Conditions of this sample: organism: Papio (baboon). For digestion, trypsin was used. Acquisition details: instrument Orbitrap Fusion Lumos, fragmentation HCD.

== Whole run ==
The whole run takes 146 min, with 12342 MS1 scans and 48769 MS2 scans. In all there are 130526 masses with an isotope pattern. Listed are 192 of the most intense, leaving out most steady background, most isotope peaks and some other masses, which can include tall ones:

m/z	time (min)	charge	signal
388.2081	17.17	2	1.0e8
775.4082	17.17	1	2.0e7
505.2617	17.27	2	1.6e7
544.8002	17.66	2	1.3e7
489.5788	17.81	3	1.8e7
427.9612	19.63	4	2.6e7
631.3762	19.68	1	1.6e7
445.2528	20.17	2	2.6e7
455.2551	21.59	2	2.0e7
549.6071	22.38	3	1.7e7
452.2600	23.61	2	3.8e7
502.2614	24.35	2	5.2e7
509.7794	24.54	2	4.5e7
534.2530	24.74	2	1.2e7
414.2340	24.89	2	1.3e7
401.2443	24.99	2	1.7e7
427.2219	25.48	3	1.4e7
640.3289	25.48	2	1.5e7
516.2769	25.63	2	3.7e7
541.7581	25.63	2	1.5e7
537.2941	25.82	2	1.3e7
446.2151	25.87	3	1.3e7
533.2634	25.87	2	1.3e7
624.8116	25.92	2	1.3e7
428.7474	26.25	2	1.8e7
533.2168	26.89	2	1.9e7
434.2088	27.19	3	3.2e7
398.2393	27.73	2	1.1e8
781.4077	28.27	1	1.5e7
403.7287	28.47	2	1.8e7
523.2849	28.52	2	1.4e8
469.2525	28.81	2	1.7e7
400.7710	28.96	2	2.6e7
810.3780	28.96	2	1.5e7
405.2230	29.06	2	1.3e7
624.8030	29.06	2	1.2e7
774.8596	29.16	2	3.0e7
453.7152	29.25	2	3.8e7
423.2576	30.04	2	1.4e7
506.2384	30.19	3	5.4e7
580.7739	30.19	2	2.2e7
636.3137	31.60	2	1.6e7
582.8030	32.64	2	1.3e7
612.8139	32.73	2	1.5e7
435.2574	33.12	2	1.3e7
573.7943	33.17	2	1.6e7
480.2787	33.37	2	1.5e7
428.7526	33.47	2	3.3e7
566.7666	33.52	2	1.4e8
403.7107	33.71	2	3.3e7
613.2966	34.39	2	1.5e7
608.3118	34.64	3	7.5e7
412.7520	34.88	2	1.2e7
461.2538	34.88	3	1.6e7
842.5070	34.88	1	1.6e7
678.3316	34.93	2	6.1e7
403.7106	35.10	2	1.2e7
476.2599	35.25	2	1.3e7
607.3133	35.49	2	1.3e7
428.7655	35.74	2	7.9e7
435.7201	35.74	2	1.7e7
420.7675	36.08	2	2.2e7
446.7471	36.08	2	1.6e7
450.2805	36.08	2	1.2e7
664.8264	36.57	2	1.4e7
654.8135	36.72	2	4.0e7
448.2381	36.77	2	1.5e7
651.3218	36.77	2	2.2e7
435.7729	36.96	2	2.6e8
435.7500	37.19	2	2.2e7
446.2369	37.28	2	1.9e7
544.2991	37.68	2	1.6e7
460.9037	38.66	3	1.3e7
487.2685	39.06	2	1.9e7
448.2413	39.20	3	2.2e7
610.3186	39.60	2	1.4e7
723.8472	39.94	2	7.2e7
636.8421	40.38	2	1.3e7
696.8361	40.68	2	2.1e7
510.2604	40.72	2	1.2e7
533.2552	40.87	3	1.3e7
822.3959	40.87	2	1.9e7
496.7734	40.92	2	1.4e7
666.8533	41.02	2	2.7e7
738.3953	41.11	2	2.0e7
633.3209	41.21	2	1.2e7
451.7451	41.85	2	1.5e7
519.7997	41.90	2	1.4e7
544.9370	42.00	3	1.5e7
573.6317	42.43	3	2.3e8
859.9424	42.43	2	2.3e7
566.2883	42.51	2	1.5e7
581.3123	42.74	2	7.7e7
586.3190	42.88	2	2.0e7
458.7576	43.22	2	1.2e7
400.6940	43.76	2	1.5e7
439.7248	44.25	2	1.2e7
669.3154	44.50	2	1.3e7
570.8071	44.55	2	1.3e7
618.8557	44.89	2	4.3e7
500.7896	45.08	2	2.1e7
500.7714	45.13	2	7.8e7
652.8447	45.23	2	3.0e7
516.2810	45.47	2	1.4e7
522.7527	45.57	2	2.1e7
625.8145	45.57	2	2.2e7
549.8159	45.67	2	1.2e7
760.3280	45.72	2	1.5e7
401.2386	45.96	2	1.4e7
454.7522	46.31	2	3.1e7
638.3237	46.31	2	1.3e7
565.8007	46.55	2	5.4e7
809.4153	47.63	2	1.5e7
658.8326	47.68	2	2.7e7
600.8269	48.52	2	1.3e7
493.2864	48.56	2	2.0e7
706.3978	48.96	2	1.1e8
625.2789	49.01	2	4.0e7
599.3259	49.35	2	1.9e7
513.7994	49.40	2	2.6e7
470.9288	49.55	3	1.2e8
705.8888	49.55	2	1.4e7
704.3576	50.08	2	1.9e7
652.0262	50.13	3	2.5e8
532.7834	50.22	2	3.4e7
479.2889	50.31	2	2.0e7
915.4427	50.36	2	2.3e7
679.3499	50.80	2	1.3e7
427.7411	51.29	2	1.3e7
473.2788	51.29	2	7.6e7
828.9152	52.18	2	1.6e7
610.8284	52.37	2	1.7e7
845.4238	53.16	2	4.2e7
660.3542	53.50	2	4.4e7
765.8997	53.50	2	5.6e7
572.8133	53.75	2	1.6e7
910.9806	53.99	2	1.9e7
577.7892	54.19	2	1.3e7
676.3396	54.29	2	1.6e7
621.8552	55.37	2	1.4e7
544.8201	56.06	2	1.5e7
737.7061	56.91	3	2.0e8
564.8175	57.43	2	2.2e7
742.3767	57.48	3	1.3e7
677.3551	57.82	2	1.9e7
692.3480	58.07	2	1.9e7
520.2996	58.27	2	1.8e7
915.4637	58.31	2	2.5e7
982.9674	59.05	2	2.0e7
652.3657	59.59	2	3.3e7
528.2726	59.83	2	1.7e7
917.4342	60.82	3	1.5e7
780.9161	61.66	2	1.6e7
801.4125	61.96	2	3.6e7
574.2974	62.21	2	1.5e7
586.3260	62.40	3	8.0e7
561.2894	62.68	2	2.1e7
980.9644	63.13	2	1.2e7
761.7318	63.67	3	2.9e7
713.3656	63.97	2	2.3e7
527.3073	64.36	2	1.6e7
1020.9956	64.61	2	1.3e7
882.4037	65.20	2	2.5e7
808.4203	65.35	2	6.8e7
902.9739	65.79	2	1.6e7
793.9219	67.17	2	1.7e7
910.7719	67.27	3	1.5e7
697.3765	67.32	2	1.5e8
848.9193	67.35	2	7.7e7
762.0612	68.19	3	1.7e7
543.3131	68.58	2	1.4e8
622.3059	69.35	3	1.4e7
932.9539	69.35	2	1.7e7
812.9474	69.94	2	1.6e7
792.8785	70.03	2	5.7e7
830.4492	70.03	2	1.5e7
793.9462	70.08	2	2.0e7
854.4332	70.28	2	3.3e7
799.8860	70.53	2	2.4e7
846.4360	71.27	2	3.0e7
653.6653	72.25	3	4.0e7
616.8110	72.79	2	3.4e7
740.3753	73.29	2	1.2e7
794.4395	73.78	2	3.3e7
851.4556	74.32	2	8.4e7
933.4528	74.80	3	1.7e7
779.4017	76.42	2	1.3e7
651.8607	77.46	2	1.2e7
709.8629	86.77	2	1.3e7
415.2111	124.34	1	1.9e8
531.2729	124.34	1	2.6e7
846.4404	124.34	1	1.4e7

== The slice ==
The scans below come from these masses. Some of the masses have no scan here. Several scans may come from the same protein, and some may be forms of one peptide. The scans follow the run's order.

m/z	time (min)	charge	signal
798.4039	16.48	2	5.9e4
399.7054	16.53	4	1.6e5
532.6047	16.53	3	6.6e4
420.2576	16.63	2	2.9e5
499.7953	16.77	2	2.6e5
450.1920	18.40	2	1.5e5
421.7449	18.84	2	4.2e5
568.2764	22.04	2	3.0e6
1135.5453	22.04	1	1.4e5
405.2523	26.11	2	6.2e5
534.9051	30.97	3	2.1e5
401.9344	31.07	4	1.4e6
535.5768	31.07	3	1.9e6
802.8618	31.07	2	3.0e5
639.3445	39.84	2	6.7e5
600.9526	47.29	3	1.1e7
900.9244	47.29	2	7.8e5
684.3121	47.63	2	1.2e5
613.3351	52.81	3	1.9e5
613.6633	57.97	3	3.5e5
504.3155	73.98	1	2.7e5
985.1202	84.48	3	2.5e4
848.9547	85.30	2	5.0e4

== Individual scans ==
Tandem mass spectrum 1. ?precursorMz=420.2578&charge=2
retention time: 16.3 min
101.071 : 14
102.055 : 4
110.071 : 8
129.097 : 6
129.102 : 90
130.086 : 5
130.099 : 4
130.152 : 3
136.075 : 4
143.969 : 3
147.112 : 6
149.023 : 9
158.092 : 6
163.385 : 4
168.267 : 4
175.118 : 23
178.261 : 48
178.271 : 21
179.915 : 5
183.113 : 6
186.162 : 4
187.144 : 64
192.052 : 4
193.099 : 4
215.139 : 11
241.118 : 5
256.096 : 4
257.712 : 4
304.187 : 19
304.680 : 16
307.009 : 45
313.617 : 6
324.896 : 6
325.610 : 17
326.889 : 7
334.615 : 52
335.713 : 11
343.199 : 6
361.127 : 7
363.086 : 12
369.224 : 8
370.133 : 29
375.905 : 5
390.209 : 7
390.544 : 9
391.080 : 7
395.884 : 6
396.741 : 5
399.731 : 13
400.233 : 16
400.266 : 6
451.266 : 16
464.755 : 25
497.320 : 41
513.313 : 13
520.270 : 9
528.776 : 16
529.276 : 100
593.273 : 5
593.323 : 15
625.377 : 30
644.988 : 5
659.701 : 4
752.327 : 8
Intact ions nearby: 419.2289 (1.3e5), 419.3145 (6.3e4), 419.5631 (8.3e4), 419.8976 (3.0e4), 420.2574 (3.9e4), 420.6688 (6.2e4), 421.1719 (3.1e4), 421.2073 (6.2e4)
Sequence: TIQPPRK [0.85]; other [0.15]
Protein: Leukocyte surface antigen CD47 (CD47, A0A096NQZ6, Papio anubis)
Marked peaks: 101.071: imm. Q, 129.102: y1-H2O, 130.086: y1-NH3, 147.112: y1, 187.144: a2, 215.139: b2, 304.680: y5-NH3^2, 343.199: b3, 400.266: y3, 497.320: y4, 520.270: b5-NH3, 625.377: y5

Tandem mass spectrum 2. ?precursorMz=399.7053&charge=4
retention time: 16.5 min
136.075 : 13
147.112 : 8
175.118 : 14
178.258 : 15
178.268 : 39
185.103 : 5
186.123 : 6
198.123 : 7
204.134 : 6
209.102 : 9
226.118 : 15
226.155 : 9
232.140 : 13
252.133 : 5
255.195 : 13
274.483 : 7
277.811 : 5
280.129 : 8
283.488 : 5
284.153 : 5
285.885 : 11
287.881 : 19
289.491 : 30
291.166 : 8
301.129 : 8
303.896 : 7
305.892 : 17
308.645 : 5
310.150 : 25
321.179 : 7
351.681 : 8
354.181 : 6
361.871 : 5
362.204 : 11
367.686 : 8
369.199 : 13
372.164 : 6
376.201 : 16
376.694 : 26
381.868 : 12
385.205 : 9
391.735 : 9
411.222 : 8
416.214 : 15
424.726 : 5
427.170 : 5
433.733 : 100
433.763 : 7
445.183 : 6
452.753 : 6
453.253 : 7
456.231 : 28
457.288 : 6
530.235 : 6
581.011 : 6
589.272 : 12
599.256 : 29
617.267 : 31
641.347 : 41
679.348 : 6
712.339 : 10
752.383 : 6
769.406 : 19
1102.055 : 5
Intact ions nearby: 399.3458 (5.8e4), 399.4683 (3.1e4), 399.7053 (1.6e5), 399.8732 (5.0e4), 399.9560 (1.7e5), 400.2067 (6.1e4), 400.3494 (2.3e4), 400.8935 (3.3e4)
Sequence: TAHYGSLPQK[Carbamidomethyl]SHGR [0.90]
Protein: Myelin basic protein (MBP, A0A8I5NVH2, Papio anubis)
Marked peaks: 136.075: imm. Y, 175.118: y1, 185.103: y3^2, 198.123: int(PQ-CO), 209.102: int(AH), 226.118: int(PQ), 232.140: y2, 289.491: y7^3, 301.129: int(HY), 310.150: b3, 321.179: y5^2, 369.199: y3, 372.164: int(AHY), 376.201: y6-H2O^2, 376.694: y6-NH3^2, 385.205: y6^2, 424.726: y7-H2O^2, 433.733: y7^2, 445.183: int(HYGS), 456.231: y4, 530.235: b5, 589.272: a6, 599.256: b6-H2O, 617.267: b6, 641.347: y5, 712.339: b7-H2O, 752.383: y6-NH3, 769.406: y6

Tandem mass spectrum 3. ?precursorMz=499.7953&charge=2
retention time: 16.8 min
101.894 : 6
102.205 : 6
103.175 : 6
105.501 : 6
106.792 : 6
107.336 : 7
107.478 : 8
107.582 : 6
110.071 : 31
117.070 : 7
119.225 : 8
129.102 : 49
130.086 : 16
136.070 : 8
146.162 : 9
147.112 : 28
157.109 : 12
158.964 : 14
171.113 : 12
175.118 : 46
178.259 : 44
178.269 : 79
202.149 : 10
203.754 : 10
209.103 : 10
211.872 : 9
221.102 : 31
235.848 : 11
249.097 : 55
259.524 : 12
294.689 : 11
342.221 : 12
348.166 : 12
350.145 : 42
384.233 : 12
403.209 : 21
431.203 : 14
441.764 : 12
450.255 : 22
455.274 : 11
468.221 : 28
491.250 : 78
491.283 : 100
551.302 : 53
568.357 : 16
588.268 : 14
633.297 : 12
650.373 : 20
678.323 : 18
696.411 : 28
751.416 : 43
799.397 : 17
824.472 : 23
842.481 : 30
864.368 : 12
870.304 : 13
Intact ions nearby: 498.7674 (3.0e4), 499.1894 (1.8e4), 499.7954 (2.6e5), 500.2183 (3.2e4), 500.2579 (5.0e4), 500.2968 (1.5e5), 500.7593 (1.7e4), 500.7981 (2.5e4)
Sequence: RVQALQQR [0.99]
Protein: Phosphodiesterase (PDE2A, A0A2I3MVC2, Papio anubis)
Marked peaks: 157.109: y1-H2O, 175.118: y1, 384.233: b3, 455.274: b4, 491.283: prec-NH3^2, 568.357: b5, 696.411: b6, 824.472: b7, 842.481: y7

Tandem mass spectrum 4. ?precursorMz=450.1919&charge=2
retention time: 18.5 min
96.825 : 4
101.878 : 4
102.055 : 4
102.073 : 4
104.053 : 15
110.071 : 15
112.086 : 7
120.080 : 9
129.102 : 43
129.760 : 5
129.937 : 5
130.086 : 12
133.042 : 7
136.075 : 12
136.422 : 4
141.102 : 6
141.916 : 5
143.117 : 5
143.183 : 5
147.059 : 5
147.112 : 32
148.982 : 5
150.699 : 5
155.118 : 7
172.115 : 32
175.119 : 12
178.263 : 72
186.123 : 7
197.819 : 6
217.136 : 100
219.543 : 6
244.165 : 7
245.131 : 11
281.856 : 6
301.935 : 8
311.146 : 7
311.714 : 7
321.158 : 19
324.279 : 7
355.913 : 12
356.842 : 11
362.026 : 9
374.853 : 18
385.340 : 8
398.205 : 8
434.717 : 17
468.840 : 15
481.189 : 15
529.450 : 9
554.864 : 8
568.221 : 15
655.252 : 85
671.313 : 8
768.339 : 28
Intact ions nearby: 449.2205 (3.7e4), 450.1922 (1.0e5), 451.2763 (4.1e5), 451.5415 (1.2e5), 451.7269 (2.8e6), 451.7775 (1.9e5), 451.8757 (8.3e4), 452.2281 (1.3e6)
Sequence: MLSSC[Carbamidomethyl]C[Propionamide]K [0.90]
Protein: Syntaxin-binding protein 1 (STXBP1, A0A2I3MJQ0, Papio anubis)
Marked peaks: 104.053: imm. M, 129.102: y1-H2O, 130.086: y1-NH3, 133.042: imm. C(cam), 147.112: y1, 217.136: a2, 245.131: b2, 321.158: y2, 481.189: y3, 568.221: y4, 655.252: y5, 768.339: y6

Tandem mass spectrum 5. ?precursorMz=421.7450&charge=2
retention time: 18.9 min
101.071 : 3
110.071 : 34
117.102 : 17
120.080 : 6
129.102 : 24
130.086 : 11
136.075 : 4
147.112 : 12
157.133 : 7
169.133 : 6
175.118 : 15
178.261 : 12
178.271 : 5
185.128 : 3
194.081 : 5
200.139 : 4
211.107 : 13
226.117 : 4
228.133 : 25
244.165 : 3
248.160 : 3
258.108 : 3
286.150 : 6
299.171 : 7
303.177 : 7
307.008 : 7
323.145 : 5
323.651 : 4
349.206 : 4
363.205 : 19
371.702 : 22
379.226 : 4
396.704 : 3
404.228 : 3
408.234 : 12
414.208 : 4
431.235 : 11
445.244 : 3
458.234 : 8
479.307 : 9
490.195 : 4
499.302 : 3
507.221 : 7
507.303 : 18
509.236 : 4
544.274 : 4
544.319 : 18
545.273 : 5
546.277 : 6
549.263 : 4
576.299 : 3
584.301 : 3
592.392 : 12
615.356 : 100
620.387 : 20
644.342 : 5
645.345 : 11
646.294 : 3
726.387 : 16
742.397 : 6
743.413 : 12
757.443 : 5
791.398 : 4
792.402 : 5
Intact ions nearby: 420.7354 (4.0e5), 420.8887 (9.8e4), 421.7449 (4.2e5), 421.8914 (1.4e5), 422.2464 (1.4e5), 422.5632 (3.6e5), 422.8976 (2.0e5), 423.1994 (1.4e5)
Relative to scan 3, this peptide measures about 156.10 Da lighter. The peaks in common include scan 3's y1. Moved by the same mass: scan 3's b3 to 228.133 (b2 here), b4 to 299.171 (b3 here).
Sequence: VQALQQR [0.99]
Protein: Phosphodiesterase (PDE2A, A0A2I3MVC2, Papio anubis)
Marked peaks: 101.071: imm. Q, 175.118: y1, 200.139: a2, 211.107: b2-NH3, 228.133: b2, 286.150: y2-NH3, 299.171: b3, 303.177: y2, 414.208: y3-NH3, 431.235: y3, 544.319: y4, 615.356: y5, 726.387: y6-NH3, 743.413: y6
Apparently also in the isolation window: RPPGVLHC[Carbamidomethyl]TTK, charge 3, m/z 422.56; its peaks: 147.112: y1, 248.160: y2, 349.206: y3, 408.234: b4, 507.303: b5, 509.236: y4, 620.387: b6, 646.294: y5, 757.443: b7

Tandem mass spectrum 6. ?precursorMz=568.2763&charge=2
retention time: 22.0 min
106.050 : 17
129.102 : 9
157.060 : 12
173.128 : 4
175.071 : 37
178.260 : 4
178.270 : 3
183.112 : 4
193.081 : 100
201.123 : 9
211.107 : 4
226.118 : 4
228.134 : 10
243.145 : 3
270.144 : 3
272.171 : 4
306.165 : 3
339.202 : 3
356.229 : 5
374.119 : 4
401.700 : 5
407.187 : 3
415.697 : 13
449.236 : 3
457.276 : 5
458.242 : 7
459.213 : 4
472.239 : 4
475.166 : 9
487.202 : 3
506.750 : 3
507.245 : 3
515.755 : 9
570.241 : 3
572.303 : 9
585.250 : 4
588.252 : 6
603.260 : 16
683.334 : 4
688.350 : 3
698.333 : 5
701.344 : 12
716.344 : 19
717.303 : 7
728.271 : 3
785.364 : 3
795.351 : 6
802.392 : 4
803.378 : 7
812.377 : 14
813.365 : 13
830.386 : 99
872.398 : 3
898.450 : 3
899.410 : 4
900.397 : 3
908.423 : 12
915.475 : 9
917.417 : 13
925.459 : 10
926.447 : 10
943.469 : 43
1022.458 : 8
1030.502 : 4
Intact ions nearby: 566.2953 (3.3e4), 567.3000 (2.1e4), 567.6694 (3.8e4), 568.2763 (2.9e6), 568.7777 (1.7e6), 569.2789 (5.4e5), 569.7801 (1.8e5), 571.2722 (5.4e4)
Sequence: LNKTDEEISS [0.99]
Protein: Syntaxin-binding protein 1 (STXBP1, A0A2I3MJQ0, Papio anubis)
Marked peaks: 106.050: y1, 173.128: int(IS-CO), 175.071: y2-H2O, 183.112: int(IS-H2O), 193.081: y2, 201.123: int(IS), 211.107: b2-NH3, 228.134: b2, 243.145: int(NK), 306.165: y3, 339.202: b3-NH3, 356.229: b3, 374.119: int(DEE), 407.187: b7-NH3^2, 415.697: b7^2, 457.276: b4, 472.239: b8^2, 475.166: int(TDEE), 487.202: int(DEEI), 506.750: b9-H2O^2, 507.245: b9-NH3^2, 515.755: b9^2, 572.303: b5, 683.334: b6-H2O, 701.344: b6, 802.392: a7, 812.377: b7-H2O, 813.365: b7-NH3, 830.386: b7, 908.423: y8, 915.475: a8, 925.459: b8-H2O, 926.447: b8-NH3, 943.469: b8, 1022.458: y9, 1030.502: b9

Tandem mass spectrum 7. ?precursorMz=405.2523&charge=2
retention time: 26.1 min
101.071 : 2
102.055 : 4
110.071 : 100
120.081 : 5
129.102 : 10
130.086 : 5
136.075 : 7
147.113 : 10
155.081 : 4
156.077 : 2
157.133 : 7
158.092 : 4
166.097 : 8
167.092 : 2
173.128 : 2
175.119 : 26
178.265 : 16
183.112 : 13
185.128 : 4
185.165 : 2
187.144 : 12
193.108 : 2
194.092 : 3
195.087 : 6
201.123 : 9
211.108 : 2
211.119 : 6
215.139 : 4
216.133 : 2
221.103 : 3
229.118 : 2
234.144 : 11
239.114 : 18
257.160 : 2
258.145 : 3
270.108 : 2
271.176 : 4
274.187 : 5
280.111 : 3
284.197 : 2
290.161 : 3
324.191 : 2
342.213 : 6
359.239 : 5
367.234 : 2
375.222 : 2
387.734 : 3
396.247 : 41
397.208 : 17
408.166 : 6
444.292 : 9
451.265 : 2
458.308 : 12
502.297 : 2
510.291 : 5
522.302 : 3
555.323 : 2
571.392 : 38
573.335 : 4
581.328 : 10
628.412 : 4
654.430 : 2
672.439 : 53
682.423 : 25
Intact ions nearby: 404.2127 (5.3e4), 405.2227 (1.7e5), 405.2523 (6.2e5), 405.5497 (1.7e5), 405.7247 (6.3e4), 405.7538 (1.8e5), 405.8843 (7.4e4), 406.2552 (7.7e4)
Sequence: HTLVALR [0.99]
Protein: Phosphodiesterase (PDE2A, A0A2I3MVC2, Papio anubis)
Marked peaks: 110.071: imm. H, 157.133: int(AL-CO), 158.092: y1-NH3, 175.119: y1, 185.128: int(AL), 187.144: int(TL-CO), 211.119: a2, 215.139: int(TL), 221.103: b2-H2O, 239.114: b2, 271.176: y2-NH3, 284.197: int(LVA), 342.213: y3-NH3, 359.239: y3, 396.247: prec-H2O^2, 451.265: b4, 458.308: y4, 522.302: b5, 571.392: y5, 654.430: y6-H2O, 672.439: y6

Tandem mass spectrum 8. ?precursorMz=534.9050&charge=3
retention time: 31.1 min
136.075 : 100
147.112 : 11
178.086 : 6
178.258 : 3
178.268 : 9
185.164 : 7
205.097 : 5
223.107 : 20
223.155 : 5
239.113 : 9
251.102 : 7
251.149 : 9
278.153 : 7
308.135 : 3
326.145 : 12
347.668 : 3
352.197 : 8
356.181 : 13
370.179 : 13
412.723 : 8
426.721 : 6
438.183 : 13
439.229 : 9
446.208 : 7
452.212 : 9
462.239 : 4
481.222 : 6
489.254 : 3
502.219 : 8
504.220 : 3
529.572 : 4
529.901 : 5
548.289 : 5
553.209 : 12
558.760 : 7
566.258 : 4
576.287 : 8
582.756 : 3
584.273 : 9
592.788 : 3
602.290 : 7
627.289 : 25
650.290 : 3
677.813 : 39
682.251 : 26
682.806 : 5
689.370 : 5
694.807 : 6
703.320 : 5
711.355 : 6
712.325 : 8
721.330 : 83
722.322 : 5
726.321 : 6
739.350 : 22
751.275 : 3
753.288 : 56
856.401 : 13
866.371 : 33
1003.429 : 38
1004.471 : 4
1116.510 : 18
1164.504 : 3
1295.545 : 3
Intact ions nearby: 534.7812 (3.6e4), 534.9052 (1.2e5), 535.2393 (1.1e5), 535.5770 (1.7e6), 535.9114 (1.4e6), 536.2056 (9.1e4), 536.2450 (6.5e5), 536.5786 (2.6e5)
Sequence: unassigned

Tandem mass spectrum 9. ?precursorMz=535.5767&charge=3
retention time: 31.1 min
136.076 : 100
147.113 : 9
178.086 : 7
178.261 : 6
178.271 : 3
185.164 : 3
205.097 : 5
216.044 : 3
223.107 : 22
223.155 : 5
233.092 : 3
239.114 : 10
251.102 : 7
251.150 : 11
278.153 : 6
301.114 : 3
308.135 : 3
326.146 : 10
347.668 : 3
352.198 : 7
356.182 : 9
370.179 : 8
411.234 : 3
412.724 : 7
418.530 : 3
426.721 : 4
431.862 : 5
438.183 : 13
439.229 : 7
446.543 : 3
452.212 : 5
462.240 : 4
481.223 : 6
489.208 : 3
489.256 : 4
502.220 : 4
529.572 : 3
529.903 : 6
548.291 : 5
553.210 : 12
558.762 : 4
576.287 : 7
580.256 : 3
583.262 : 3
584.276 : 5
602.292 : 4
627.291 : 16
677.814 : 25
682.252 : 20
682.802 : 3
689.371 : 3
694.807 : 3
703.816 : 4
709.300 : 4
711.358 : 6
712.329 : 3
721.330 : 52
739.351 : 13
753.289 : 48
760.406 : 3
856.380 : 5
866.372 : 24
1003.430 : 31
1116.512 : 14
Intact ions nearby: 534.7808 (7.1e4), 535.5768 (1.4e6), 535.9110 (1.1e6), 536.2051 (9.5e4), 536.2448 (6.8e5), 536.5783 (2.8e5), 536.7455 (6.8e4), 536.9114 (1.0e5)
Sequence: YSTHLHLAEDC[Carbamidomethyl]MK [0.99]
Protein: Syntaxin-binding protein 1 (STXBP1, A0A2I3MJQ0, Papio anubis)
Marked peaks: 136.076: imm. Y, 147.113: y1, 223.107: a2, 223.155: int(HL-CO), 233.092: b2-H2O, 239.114: int(TH), 251.102: b2, 251.150: int(HL), 278.153: y2, 308.135: int(STH-H2O), 326.146: int(STH), 352.198: int(THL), 370.179: b6^2, 418.530: y10^3, 426.721: b7^2, 438.183: y3, 439.229: int(STHL), 452.212: y11^3, 462.240: b8^2, 481.223: y12^3, 489.208: b4, 489.256: int(THLH), 502.220: y8^2, 529.572: prec-H2O^3, 529.903: prec-NH3^3, 553.210: y4, 558.762: y9^2, 584.276: b10^2, 602.292: b5, 627.291: y10^2, 677.814: y11^2, 682.252: y5, 711.358: a6, 712.329: y12-H2O^2, 721.330: y12^2, 739.351: b6, 753.289: y6, 866.372: y7, 1003.430: y8, 1116.512: y9

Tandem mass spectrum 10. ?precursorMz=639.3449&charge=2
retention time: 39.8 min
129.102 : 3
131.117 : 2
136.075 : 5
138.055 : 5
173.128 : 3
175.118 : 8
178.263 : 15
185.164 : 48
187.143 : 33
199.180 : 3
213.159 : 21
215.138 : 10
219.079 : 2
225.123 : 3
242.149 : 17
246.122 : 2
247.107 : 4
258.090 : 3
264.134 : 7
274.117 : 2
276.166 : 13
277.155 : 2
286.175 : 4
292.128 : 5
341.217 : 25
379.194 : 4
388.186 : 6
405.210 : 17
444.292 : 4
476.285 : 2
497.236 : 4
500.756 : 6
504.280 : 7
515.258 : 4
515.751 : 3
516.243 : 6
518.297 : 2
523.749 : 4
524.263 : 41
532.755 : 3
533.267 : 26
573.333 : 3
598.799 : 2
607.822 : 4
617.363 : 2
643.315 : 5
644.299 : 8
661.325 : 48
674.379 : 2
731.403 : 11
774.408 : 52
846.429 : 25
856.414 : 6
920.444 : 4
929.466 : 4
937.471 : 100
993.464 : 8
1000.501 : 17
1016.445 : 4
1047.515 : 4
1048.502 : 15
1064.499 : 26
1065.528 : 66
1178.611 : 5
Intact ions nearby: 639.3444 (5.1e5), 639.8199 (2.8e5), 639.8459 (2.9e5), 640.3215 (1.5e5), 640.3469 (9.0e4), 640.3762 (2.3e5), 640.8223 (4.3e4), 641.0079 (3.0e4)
Sequence: VLQYLQQETR [0.99]
Protein: Phosphodiesterase (PDE2A, A0A2I3MVC2, Papio anubis)
Marked peaks: 136.075: imm. Y, 175.118: y1, 185.164: a2, 213.159: b2, 242.149: int(LQ), 264.134: int(QY-CO), 276.166: y2, 277.155: int(YL), 292.128: int(QY), 341.217: b3, 379.194: y6-NH3^2, 388.186: y3-NH3, 405.210: y3, 476.285: a4, 504.280: b4, 515.258: y4-H2O, 516.243: y4-NH3, 518.297: int(LQYL), 524.263: y8-H2O^2, 533.267: y4, 617.363: b5, 643.315: y5-H2O, 644.299: y5-NH3, 661.325: y5, 774.408: y6, 920.444: y7-NH3, 937.471: y7, 1047.515: y8-H2O, 1048.502: y8-NH3, 1065.528: y8, 1178.611: y9

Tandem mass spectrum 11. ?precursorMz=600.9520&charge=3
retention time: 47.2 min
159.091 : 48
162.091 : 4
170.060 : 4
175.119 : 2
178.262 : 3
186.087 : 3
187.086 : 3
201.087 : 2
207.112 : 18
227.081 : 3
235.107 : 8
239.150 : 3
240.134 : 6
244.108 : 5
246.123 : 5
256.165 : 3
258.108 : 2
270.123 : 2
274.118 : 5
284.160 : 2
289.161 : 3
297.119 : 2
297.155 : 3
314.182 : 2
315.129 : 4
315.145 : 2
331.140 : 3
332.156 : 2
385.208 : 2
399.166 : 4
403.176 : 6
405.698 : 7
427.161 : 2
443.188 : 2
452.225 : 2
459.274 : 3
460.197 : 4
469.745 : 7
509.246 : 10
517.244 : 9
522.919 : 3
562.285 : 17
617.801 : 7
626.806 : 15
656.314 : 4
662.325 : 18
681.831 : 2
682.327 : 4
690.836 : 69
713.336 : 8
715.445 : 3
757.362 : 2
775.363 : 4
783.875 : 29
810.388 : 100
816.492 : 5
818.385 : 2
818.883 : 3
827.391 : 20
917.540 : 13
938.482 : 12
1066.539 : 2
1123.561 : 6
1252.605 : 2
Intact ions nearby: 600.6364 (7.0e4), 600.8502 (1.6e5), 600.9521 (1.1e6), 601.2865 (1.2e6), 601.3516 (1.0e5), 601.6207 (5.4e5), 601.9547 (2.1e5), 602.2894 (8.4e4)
Sequence: FSWGAEGQKPGFGYGGR [0.99]
Protein: Myelin basic protein (MBP, A0A8I5NVH2, Papio anubis)
Marked peaks: 159.091: imm. W, 175.119: y1, 186.087: int(GQ), 201.087: int(AE), 207.112: a2, 235.107: b2, 244.108: int(WG), 246.123: int(SW-CO), 258.108: int(GAE), 274.118: int(SW), 289.161: y3, 297.119: int(EGQ-H2O), 314.182: int(GQK), 315.129: int(EGQ), 315.145: int(WGA), 331.140: int(SWG), 403.176: b3-H2O, 405.698: y8^2, 452.225: y4, 460.197: b4-H2O, 469.745: y9^2, 509.246: y5, 522.919: y15^3, 562.285: y11^2, 617.801: y12-H2O^2, 626.806: y12^2, 656.314: y6, 662.325: y13^2, 681.831: y14-H2O^2, 682.327: y14-NH3^2, 690.836: y14^2, 713.336: y7, 775.363: y15-NH3^2, 783.875: y15^2, 810.388: y8, 818.385: y16-H2O^2, 818.883: y16-NH3^2, 827.391: y16^2, 938.482: y9, 1066.539: y10, 1123.561: y11, 1252.605: y12

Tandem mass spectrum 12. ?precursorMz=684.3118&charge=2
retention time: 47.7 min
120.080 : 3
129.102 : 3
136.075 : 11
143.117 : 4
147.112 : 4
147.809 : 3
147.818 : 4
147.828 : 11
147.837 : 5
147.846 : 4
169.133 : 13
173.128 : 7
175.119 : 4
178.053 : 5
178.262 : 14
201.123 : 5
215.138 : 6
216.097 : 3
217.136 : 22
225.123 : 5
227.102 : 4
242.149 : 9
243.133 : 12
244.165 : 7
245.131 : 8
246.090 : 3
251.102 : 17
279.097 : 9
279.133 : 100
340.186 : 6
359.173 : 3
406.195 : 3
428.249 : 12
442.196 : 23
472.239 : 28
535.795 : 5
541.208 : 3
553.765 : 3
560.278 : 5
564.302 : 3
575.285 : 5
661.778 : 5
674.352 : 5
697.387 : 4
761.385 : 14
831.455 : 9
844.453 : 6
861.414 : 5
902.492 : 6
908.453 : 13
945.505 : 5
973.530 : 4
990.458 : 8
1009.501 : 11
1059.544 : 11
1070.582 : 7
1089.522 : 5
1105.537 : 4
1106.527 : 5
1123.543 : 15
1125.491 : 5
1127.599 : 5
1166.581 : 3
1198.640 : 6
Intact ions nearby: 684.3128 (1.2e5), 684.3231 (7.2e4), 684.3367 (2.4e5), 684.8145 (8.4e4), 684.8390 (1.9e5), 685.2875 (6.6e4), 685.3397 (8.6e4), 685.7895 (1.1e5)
Sequence: DYVEEEVIDEK [0.90]
Protein: Rab3 GTPase-activating protein catalytic subunit (RAB3GAP1, A0A2I3LSE5, Papio anubis)
Marked peaks: 129.102: y1-H2O, 136.075: imm. Y, 147.112: y1, 251.102: a2, 279.097: b2, 861.414: y7, 990.458: y8, 1089.522: y9
Apparently also in the isolation window: IMNTFSVM[Oxidation]PSPK, charge 2, m/z 684.34; its peaks: 244.165: y2, 245.131: b2, 359.173: b3, 428.249: y4, 575.285: y5, 674.352: y6, 761.385: y7, 908.453: y8, 1009.501: y9, 1123.543: y10

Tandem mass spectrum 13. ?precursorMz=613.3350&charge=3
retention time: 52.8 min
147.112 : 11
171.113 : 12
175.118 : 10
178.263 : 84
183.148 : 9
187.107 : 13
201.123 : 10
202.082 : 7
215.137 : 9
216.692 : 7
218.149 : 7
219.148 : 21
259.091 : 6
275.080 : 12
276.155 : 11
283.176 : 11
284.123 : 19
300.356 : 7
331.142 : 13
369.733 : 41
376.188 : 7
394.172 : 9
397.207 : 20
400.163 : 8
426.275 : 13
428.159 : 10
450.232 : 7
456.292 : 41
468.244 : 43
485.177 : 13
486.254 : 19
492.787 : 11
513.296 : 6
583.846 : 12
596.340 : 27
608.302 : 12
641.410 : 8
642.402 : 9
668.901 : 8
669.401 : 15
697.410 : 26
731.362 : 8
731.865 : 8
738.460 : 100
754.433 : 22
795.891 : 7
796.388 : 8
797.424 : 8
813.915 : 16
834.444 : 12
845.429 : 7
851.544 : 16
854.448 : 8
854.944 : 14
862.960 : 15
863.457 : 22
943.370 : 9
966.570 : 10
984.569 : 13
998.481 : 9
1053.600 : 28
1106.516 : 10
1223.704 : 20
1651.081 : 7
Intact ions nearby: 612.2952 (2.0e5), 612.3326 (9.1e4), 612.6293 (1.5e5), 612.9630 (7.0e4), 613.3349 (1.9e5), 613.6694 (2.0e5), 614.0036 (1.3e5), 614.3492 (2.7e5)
Sequence: LGC[Carbamidomethyl]NGLGLSDLPGKPLAR [0.99]
Protein: Phosphodiesterase (PDE2A, A0A2I3MVC2, Papio anubis)
Marked peaks: 171.113: b2, 175.118: y1, 201.123: int(LS), 275.080: int(C[Carbamidomethyl]N), 283.176: int(PGK), 331.142: b3, 369.733: y7^2, 426.275: y8^2, 428.159: b4-NH3, 456.292: y4, 485.177: b5-NH3, 583.846: y11^2, 641.410: y6, 668.901: y13^2, 697.410: y14^2, 731.865: b15-NH3^2, 738.460: y7, 754.433: y15^2, 834.444: y16^2, 851.544: y8, 854.448: y17-NH3^2, 854.944: y17-NH3^2 M+1, 862.960: y17^2, 863.457: y17^2 M+1, 966.570: y9, 1053.600: y10, 1223.704: y12

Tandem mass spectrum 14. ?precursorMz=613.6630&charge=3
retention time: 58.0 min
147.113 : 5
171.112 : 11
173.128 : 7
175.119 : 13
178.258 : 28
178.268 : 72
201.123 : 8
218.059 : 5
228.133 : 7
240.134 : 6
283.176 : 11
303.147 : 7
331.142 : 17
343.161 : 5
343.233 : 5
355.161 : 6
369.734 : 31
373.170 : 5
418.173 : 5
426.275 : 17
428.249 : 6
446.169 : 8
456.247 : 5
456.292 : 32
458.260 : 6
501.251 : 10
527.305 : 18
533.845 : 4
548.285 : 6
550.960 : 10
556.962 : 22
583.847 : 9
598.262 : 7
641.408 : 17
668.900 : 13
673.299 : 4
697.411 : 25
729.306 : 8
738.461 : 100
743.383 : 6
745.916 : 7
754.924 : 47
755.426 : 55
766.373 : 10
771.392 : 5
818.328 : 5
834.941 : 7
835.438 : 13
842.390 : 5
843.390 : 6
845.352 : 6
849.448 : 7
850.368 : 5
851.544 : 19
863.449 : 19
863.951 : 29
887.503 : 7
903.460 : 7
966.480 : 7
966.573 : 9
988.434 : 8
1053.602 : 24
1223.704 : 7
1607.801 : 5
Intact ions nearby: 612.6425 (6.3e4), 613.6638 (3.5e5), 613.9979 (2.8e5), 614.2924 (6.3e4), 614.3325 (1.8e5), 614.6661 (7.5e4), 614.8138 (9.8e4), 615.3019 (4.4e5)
Compared with scan 13, the neutral mass is about 0.98 Da heavier. Shared peaks include that scan's y8, y8^2, y9, y10, y11^2, y12, y13^2 and y14^2. Moved by the same mass, divided by the ion's charge: that scan's y15^2 to 754.924, y16^2 to 834.941, y17^2 to 863.449.
Sequence: LGC[Carbamidomethyl]N[Deamidated]GLGLSDLPGKPLAR [0.99]
Protein: Phosphodiesterase (PDE2A, A0A2I3MVC2, Papio anubis)
Marked peaks: 171.112: b2, 173.128: int(LS-CO), 175.119: y1, 201.123: int(LS), 218.059: int(GC[Carbamidomethyl]), 228.133: int(GLG), 283.176: int(PGK), 303.147: a3, 331.142: b3, 343.161: int(N[Deamidated]GLG), 369.734: y7^2, 373.170: int(GLSD), 418.173: a4, 426.275: y8^2, 446.169: b4, 456.292: y4, 527.305: y10^2, 556.962: y16^3, 583.847: y11^2, 598.262: b6-H2O, 641.408: y6, 668.900: y13^2, 673.299: b7, 697.411: y14^2, 738.461: y7, 745.916: y15-H2O^2, 754.924: y15^2, 755.426: y15^2 M+1, 834.941: y16^2, 835.438: y16^2 M+1, 851.544: y8, 863.449: y17^2, 863.951: y17^2 M+1, 966.573: y9, 988.434: b10, 1053.602: y10, 1223.704: y12

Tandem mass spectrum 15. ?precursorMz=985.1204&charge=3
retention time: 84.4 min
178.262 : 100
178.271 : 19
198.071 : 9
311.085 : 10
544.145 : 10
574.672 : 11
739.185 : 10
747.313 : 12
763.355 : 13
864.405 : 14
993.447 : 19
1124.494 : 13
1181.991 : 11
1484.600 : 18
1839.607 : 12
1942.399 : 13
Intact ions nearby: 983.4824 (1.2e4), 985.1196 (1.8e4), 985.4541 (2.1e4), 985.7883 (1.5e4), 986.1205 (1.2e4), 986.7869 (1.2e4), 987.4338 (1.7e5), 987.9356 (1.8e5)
Sequence: ETLNQLQSLQNSLEC[Carbamidomethyl]AMETTEEQTR [0.60]; other [0.40]
Protein: N-terminal EF-hand calcium-binding protein 1 (NECAB1, A0A096N1L9, Papio anubis), if the peptide is right
Marked peaks: 763.355: y6, 864.405: y7, 993.447: y8, 1124.494: y9, 1484.600: y12

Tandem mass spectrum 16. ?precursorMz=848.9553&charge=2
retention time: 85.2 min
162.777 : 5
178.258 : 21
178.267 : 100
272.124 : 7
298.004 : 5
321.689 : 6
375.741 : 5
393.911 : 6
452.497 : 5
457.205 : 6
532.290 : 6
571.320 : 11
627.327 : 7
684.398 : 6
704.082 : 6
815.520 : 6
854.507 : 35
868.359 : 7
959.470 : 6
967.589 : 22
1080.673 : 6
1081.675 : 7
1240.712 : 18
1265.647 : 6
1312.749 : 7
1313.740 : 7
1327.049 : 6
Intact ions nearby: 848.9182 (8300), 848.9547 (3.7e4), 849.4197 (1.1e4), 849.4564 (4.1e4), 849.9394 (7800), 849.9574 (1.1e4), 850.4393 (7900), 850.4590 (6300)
Sequence: DGVNAC[Carbamidomethyl]ILPLLQIDR [0.90]
Protein: Ion transport domain-containing protein (A0A096P302, Papio anubis)
Marked peaks: 272.124: b3, 457.205: b5, 854.507: y7, 967.589: y8, 1080.673: y9, 1081.675: y9 M+1, 1240.712: y10

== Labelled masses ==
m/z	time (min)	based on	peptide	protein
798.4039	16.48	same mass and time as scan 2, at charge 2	TAHYGSLPQK[Carbamidomethyl]SHGR	MBP
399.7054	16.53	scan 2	TAHYGSLPQK[Carbamidomethyl]SHGR	MBP
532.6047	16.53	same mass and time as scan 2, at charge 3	TAHYGSLPQK[Carbamidomethyl]SHGR	MBP
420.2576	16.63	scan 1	TIQPPRK	CD47
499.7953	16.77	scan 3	RVQALQQR	PDE2A
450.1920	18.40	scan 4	MLSSC[Carbamidomethyl]C[Propionamide]K	STXBP1
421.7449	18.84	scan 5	VQALQQR	PDE2A
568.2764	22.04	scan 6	LNKTDEEISS	STXBP1
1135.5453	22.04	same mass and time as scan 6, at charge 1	LNKTDEEISS	STXBP1
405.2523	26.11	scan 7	HTLVALR	PDE2A
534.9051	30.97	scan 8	unlabelled	-
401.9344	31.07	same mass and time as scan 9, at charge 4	YSTHLHLAEDC[Carbamidomethyl]MK	STXBP1
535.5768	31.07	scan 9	YSTHLHLAEDC[Carbamidomethyl]MK	STXBP1
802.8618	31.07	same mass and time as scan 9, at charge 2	YSTHLHLAEDC[Carbamidomethyl]MK	STXBP1
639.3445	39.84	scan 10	VLQYLQQETR	PDE2A
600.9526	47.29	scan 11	FSWGAEGQKPGFGYGGR	MBP
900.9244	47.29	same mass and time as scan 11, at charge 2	FSWGAEGQKPGFGYGGR	MBP
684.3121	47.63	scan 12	DYVEEEVIDEK	RAB3GAP1
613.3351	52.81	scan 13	LGC[Carbamidomethyl]NGLGLSDLPGKPLAR	PDE2A
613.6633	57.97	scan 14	LGC[Carbamidomethyl]N[Deamidated]GLGLSDLPGKPLAR	PDE2A
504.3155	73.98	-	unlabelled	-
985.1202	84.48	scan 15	ETLNQLQSLQNSLEC[Carbamidomethyl]AMETTEEQTR (uncertain)	NECAB1, if the peptide is right
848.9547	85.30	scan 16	DGVNAC[Carbamidomethyl]ILPLLQIDR	Ion transport domain-containing protein (A0A096P302)

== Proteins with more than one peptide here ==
- Scans 2 and 11: 2 peptides of Myelin basic protein (MBP, A0A8I5NVH2, Papio anubis). These scans cover residues 239-252 and 287-303 of its 343 residues.
- Scans 3, 5, 7, 10, 13 and 14: 5 peptides of Phosphodiesterase (PDE2A, A0A2I3MVC2, Papio anubis). These scans cover residues 118-135, 184-198 and 250-259 of its 942 residues.
- Scans 4, 6 and 9: 3 peptides of Syntaxin-binding protein 1 (STXBP1, A0A2I3MJQ0, Papio anubis). These scans cover residues 40-46, 344-356 and 585-594 of its 594 residues.